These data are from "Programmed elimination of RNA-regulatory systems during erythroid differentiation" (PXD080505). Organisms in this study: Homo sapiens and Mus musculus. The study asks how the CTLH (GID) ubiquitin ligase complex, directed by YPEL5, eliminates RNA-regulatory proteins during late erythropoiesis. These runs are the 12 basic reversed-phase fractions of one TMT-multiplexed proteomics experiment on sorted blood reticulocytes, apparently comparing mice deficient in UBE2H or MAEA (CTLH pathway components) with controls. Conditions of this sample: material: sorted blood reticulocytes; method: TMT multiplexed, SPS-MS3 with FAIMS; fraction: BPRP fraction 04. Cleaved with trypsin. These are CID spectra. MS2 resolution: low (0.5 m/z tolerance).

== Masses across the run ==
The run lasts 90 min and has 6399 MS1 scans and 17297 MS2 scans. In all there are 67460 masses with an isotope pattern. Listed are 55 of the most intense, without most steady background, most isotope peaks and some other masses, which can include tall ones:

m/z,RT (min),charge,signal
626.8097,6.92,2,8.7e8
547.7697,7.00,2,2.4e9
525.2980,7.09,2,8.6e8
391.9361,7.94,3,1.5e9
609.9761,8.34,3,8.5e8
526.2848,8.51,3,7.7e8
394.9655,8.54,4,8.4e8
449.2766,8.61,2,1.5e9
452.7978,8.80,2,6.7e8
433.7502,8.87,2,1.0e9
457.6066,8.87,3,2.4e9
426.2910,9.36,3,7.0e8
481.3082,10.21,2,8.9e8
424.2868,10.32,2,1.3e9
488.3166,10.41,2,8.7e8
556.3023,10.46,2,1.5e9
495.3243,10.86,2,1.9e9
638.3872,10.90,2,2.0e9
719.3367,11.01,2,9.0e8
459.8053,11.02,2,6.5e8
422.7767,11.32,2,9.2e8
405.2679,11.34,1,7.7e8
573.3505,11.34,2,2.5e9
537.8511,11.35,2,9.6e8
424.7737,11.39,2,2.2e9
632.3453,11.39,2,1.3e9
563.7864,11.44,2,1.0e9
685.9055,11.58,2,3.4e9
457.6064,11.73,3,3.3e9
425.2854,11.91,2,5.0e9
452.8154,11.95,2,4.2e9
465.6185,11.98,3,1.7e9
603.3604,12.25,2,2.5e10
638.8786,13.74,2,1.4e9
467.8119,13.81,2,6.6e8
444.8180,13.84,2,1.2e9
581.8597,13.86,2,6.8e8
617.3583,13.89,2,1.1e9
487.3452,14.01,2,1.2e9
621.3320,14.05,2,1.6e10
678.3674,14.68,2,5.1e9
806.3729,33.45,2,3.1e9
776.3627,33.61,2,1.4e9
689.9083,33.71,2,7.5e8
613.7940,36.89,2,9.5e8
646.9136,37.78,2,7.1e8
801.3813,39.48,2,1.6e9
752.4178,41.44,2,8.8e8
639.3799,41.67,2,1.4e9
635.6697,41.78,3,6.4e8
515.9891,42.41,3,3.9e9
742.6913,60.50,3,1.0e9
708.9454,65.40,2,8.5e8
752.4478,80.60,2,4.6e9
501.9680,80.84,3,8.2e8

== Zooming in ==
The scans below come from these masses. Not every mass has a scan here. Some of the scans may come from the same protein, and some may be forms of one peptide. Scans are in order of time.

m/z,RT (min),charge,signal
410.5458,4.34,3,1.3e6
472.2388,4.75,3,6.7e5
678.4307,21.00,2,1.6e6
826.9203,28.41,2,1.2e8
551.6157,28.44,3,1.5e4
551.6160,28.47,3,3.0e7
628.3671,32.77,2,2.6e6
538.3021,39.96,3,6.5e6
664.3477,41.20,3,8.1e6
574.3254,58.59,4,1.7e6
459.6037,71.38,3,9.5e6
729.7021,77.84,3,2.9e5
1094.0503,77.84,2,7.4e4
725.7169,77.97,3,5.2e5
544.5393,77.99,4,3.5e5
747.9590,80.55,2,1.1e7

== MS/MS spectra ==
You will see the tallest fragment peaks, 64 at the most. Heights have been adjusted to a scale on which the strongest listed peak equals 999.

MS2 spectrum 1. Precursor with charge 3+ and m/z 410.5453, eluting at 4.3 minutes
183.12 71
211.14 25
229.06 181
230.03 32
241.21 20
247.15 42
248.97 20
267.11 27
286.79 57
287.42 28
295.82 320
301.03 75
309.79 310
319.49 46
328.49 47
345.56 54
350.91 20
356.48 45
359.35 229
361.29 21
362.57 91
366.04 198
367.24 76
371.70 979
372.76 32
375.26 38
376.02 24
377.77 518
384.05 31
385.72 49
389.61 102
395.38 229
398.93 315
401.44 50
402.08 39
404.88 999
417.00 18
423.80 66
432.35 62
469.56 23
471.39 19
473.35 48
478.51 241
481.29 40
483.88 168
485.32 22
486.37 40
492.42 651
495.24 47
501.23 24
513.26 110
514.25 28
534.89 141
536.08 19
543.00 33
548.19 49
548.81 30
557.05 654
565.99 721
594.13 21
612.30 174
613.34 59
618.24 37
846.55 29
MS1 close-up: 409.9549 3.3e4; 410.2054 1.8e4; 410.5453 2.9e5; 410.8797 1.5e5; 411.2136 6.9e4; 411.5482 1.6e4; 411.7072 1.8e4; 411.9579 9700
Annotation: 229.06 [y2-18], 247.15 [y2], 309.79 [b3^2+], 359.35 [b4^2+], 371.70 [b7^3+], 375.26 [y6^2+], 384.05 [y3], 404.88 [p-18^3+], 432.35 [y7^2+], 481.29 [b2], 492.42 [b6^2+], 513.26 [y4], 514.25 [y4 isotope], 557.05 [b7^2+], 612.30 [y5], 613.34 [y5 isotope], 618.24 [b3], 846.55 [b5]
Sequence: [TMT6plex]-HNHVEHEV
Probability: 99%

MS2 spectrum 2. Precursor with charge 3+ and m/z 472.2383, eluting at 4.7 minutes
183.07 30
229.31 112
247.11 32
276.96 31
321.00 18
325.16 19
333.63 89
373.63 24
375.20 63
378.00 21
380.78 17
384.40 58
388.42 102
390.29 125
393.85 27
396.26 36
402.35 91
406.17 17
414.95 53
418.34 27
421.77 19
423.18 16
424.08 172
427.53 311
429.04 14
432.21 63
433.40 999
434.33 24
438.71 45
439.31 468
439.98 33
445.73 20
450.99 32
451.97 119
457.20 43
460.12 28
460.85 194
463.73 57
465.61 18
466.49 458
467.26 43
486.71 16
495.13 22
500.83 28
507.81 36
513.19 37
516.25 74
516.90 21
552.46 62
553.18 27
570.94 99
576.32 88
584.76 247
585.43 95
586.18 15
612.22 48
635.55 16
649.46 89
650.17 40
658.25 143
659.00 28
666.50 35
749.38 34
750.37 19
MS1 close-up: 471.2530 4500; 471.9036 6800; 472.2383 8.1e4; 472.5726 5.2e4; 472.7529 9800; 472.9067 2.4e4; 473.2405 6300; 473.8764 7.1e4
Against scan 1, the neutral mass is about 185.08 Da heavier. Recurring here: that scan's y2, y3 and y4. Shifted by that mass, divided by the ion's charge: scan 1's b2 to 666.50 (b4 here), b3^2+ to 402.35 (b5^2+ here), b4^2+ to 451.97 (b6^2+ here), b6^2+ to 584.76 (b8^2+ here), b7^3+ to 433.40 (b9^3+ here).
Annotation: 229.31 [y2-18], 247.11 [y2], 384.40 [y3], 402.35 [b5^2+], 433.40 [b9^3+], 451.97 [b6^2+], 466.49 [p-18^3+], 500.83 [y8^2+], 513.19 [y4], 552.46 [b3], 584.76 [b8^2+], 649.46 [b9^2+ or b4-17], 666.50 [b4], 749.38 [y6], 750.37 [y6 isotope]
Sequence: [TMT6plex]-ANHNHVEHEV
Probability: 99%

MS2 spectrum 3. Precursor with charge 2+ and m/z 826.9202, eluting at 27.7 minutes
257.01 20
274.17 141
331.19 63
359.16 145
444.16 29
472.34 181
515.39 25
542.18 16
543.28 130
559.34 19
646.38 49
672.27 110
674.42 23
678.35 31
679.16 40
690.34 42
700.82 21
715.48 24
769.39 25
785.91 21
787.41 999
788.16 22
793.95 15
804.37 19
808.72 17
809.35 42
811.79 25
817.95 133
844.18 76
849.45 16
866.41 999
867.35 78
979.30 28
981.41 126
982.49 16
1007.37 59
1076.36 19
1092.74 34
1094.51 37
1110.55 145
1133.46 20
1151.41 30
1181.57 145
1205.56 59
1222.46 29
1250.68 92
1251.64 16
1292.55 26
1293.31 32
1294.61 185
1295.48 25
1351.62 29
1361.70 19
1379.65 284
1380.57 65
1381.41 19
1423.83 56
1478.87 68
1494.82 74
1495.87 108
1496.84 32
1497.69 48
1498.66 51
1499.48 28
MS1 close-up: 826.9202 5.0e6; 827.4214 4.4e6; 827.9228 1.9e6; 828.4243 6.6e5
Annotation: 274.17 [y2], 331.19 [a1], 359.16 [b1], 444.16 [a2], 472.34 [b2], 515.39 [a3], 543.28 [b3], 559.34 [y5], 646.38 [y6], 672.27 [b4], 769.39 [b5-18], 787.41 [b5], 809.35 [y7], 817.95 [p-18^2+], 866.41 [y8], 867.35 [y8 isotope], 981.41 [y9], 982.49 [y9 isotope], 1007.37 [b7], 1094.51 [b8], 1110.55 [y10], 1151.41 [b9], 1181.57 [y11], 1250.68 [b10], 1251.64 [b10 isotope], 1294.61 [y12], 1295.48 [y12 isotope], 1351.62 [a11], 1361.70 [b11-18], 1379.65 [b11], 1380.57 [b11 isotope]
Sequence: [TMT6plex]-ELAEDGYSGVEVR
Probability: 99%

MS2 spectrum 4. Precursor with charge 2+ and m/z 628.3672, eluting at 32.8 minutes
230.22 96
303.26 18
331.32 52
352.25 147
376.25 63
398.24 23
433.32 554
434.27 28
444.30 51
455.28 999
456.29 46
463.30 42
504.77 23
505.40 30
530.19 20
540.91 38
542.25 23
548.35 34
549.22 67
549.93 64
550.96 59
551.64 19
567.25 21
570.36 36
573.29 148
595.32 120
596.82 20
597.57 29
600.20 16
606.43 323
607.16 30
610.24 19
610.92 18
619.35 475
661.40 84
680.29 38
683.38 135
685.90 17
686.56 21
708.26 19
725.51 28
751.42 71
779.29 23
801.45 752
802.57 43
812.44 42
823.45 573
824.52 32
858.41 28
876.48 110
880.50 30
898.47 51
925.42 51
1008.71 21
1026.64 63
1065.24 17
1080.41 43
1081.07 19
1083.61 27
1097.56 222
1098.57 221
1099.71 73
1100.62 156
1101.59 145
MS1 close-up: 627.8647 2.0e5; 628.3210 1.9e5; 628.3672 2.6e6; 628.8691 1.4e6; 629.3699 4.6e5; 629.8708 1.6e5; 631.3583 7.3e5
Annotation: 303.26 [a1], 331.32 [b1], 376.25 [y1], 433.32 [y2], 434.27 [y2 isotope], 444.30 [b2], 463.30 [y6^2+], 570.36 [y3], 573.29 [b3], 619.35 [p-18^2+], 683.38 [y4], 686.56 [b4], 812.44 [y5], 823.45 [b5], 824.52 [b5 isotope], 880.50 [b6], 925.42 [y6]
Sequence: [TMT6plex]-TIELDGK[TMT6plex] + a sodium ion in place of a proton (+21.982 Da) (site open)
Probability: 90%

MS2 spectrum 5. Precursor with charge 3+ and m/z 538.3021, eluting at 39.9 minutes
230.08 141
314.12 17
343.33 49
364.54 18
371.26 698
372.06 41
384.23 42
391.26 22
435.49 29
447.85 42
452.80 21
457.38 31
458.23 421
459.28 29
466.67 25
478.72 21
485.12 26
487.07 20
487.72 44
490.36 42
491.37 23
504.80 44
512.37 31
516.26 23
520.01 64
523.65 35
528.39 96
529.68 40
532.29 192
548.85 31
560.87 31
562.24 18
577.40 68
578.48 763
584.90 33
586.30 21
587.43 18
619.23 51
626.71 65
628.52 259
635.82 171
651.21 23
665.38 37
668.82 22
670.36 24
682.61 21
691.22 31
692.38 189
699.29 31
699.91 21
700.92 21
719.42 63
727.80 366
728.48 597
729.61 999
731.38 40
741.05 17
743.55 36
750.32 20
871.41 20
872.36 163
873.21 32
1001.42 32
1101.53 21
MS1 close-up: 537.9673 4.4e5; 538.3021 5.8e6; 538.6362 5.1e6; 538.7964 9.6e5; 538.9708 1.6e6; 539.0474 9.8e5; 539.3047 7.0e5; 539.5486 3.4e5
Annotation: -
Sequence: unknown

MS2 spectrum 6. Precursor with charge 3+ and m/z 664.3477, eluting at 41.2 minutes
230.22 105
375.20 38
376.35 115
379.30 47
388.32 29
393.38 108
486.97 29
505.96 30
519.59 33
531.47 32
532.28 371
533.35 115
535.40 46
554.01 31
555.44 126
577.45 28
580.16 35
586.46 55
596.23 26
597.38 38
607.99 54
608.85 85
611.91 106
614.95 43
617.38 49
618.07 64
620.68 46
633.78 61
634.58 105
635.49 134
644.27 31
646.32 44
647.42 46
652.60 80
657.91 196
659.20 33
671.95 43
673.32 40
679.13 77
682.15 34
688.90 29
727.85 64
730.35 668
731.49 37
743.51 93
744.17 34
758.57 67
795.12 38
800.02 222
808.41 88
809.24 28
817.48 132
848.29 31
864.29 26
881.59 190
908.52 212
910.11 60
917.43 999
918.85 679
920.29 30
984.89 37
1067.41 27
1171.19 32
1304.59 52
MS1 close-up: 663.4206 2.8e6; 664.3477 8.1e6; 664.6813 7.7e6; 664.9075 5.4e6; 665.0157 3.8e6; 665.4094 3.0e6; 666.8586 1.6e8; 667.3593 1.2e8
Annotation: -
Sequence: no peptide assigned

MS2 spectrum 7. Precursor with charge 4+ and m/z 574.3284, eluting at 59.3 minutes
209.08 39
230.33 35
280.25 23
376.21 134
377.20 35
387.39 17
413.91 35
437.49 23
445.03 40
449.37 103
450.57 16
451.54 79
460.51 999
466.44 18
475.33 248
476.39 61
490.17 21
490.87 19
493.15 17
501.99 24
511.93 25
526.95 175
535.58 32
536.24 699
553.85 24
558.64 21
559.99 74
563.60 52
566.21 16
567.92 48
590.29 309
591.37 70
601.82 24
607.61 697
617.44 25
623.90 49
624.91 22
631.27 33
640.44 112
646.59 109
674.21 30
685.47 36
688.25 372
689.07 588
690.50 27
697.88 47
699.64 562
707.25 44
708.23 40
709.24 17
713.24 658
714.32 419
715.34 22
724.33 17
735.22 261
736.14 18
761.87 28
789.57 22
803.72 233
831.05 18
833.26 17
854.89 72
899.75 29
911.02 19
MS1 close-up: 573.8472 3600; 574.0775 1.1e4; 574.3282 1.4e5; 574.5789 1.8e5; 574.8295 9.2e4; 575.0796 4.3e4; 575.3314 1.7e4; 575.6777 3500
Annotation: 376.21 [y1], 377.20 [y1 isotope], 449.37 [y6^2+], 475.33 [y2], 476.39 [y2 isotope], 536.24 [b9^3+], 590.29 [y3], 591.37 [y3 isotope], 607.61 [b11^3+], 623.90 [b6^2+], 640.44 [b12^3+], 646.59 [y9^2+], 699.64 [b7^2+], 735.22 [b8^2+], 803.72 [b9^2+]
Sequence: [TMT6plex]-K[TMT6plex]WQTMIEAHVDVK[TMT6plex], carrying a sodium ion in place of a proton (+21.982 Da) at an undetermined site
Probability: 90%

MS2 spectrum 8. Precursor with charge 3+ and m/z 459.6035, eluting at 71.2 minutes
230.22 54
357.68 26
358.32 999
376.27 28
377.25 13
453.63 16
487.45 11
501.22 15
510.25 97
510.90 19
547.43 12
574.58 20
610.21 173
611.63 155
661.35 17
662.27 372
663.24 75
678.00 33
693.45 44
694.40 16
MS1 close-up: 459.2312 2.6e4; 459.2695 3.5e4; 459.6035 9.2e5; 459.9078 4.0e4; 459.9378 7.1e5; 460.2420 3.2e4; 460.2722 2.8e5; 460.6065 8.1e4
Annotation: 358.32 [y1-18], 376.27 [y1], 693.45 [y4], 694.40 [y4 isotope]
Sequence: [TMT6plex]-FVADGIFK[TMT6plex] with a sodium ion in place of a proton (+21.982 Da) (unlocalised)
Probability: 40%
Also possible: none of these (prob. 60%)

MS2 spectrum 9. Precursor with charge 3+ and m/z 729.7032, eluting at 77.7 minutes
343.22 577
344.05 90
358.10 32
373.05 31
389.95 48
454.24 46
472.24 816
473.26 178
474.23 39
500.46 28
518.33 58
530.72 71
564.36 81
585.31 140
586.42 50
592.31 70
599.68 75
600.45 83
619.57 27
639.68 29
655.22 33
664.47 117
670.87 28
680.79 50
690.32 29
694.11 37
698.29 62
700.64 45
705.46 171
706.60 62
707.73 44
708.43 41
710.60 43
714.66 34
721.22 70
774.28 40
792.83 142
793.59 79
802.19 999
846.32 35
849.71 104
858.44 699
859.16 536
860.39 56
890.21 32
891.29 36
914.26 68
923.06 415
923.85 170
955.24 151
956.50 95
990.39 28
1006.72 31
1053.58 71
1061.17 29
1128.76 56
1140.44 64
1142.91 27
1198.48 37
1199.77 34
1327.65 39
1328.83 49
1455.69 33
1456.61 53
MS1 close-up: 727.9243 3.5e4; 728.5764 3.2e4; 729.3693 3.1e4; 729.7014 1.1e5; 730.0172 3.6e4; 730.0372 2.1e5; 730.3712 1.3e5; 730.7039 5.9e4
Annotation: 343.22 [y3], 454.24 [y4-18], 472.24 [y4], 473.26 [y4 isotope], 530.72 [y9^2+], 564.36 [a3 or b8^2+], 585.31 [y5], 586.42 [y5 isotope], 592.31 [b3], 664.47 [b10^2+], 698.29 [y12^2+], 705.46 [b4], 706.60 [b4 isotope], 792.83 [b12-18^2+], 802.19 [b12^2+], 849.71 [b13-18^2+], 858.44 [b13^2+], 923.06 [b14^2+], 1053.58 [b7-17], 1198.48 [b9], 1327.65 [b10], 1455.69 [b11]
Sequence: [TMT6plex]-QSFLSYN[Deamidated]GAEQFLEPAR
Probability: 90%

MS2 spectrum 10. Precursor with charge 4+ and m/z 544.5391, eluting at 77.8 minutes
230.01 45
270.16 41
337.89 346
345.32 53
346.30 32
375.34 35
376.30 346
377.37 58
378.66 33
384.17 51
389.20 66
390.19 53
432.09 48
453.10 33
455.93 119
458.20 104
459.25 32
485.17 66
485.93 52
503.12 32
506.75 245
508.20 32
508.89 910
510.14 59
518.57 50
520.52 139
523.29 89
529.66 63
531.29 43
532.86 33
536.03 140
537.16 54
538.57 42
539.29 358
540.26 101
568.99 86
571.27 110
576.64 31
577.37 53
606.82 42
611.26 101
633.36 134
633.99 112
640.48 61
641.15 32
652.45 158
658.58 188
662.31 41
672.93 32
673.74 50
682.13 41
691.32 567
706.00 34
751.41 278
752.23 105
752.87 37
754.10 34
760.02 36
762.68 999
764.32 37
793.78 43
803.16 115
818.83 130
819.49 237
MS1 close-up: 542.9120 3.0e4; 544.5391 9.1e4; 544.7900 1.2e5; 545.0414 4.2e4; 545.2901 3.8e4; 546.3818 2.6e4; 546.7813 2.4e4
Annotation: 345.32 [b1], 376.30 [y1], 377.37 [y1 isotope], 455.93 [b6^2+], 458.20 [b2], 459.25 [b2 isotope], 506.75 [y10^3+], 520.52 [b7^2+], 539.29 [y2], 568.99 [y7^2+], 571.27 [b3], 611.26 [y13^3+], 633.36 [y8^2+], 652.45 [y3], 658.58 [b4], 691.32 [y9^2+], 762.68 [b11^2+], 803.16 [y11^2+], 818.83 [b12^2+]
Sequence: [TMT6plex]-DLISHDELFSDIYK[TMT6plex] + a sodium ion in place of a proton (+21.982 Da) (site open)
Probability: 90%

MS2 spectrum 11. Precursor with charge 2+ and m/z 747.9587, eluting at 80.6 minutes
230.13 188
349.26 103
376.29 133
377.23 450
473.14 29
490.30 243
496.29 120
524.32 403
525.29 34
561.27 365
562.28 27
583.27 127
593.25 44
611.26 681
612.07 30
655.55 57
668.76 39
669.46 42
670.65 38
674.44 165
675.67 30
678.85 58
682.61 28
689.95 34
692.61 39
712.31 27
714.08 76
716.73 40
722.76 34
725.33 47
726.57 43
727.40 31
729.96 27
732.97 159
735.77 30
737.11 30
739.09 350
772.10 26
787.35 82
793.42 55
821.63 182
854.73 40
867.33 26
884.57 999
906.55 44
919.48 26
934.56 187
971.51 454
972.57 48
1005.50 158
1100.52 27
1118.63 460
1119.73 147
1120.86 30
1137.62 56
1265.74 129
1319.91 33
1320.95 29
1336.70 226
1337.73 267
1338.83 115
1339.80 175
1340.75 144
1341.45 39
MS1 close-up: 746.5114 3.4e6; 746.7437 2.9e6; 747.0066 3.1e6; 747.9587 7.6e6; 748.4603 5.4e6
Annotation: 349.26 [a1], 376.29 [y1], 377.23 [b1], 490.30 [y2], 496.29 [a2], 524.32 [b2], 525.29 [b2 isotope], 561.27 [y3], 562.28 [y3 isotope], 583.27 [a3], 593.25 [b3-18], 611.26 [b3], 612.07 [b3 isotope], 674.44 [y4], 739.09 [p-18^2+], 787.35 [y5], 821.63 [b5], 884.57 [y6], 906.55 [a6], 934.56 [b6], 971.51 [y7], 972.57 [y7 isotope], 1005.50 [b7], 1118.63 [y8], 1119.73 [y8 isotope]
Sequence: [TMT6plex]-FFSPLLANK[TMT6plex]
Probability: 99%

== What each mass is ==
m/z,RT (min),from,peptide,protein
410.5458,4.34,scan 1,[TMT6plex]-HNHVEHEV,Rhag
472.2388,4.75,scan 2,[TMT6plex]-ANHNHVEHEV,Rhag
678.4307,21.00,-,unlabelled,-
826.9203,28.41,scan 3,[TMT6plex]-ELAEDGYSGVEVR,Rps3
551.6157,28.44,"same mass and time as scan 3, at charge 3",[TMT6plex]-ELAEDGYSGVEVR,Rps3
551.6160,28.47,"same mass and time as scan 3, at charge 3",[TMT6plex]-ELAEDGYSGVEVR,Rps3
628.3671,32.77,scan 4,[TMT6plex]-TIELDGK[TMT6plex] with a sodium ion in place of a proton (+21.982 Da); the site is not settled,Rab8b (or a close relative)
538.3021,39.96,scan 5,unlabelled,-
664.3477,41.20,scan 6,unlabelled,-
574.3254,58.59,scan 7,[TMT6plex]-K[TMT6plex]WQTMIEAHVDVK[TMT6plex] + a sodium ion in place of a proton (+21.982 Da) (site open),Rps3a
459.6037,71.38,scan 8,[TMT6plex]-FVADGIFK[TMT6plex] with a sodium ion in place of a proton (+21.982 Da); the site is not settled (only a guess),"Rps3, if the peptide is right"
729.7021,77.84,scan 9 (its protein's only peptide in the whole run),[TMT6plex]-QSFLSYN[Deamidated]GAEQFLEPAR,Abcb10 (rests on one peptide)
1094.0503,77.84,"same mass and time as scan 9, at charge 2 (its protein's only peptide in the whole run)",[TMT6plex]-QSFLSYN[Deamidated]GAEQFLEPAR,Abcb10 (rests on one peptide)
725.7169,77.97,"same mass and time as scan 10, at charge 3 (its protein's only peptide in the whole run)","[TMT6plex]-DLISHDELFSDIYK[TMT6plex] and a sodium ion in place of a proton (+21.982 Da), position not fixed by the fragments",Tpt1 (rests on one peptide)
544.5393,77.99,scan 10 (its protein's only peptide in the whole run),[TMT6plex]-DLISHDELFSDIYK[TMT6plex] + a sodium ion in place of a proton (+21.982 Da) (site open),Tpt1 (rests on one peptide)
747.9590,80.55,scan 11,[TMT6plex]-FFSPLLANK[TMT6plex],Rhag

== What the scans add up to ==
- Scans 1, 2 and 11: 3 peptides of Ammonium transporter Rh type A (Rhag, Q9QUT0). These scans cover residues 323-331 and 429-438 of its 438 residues.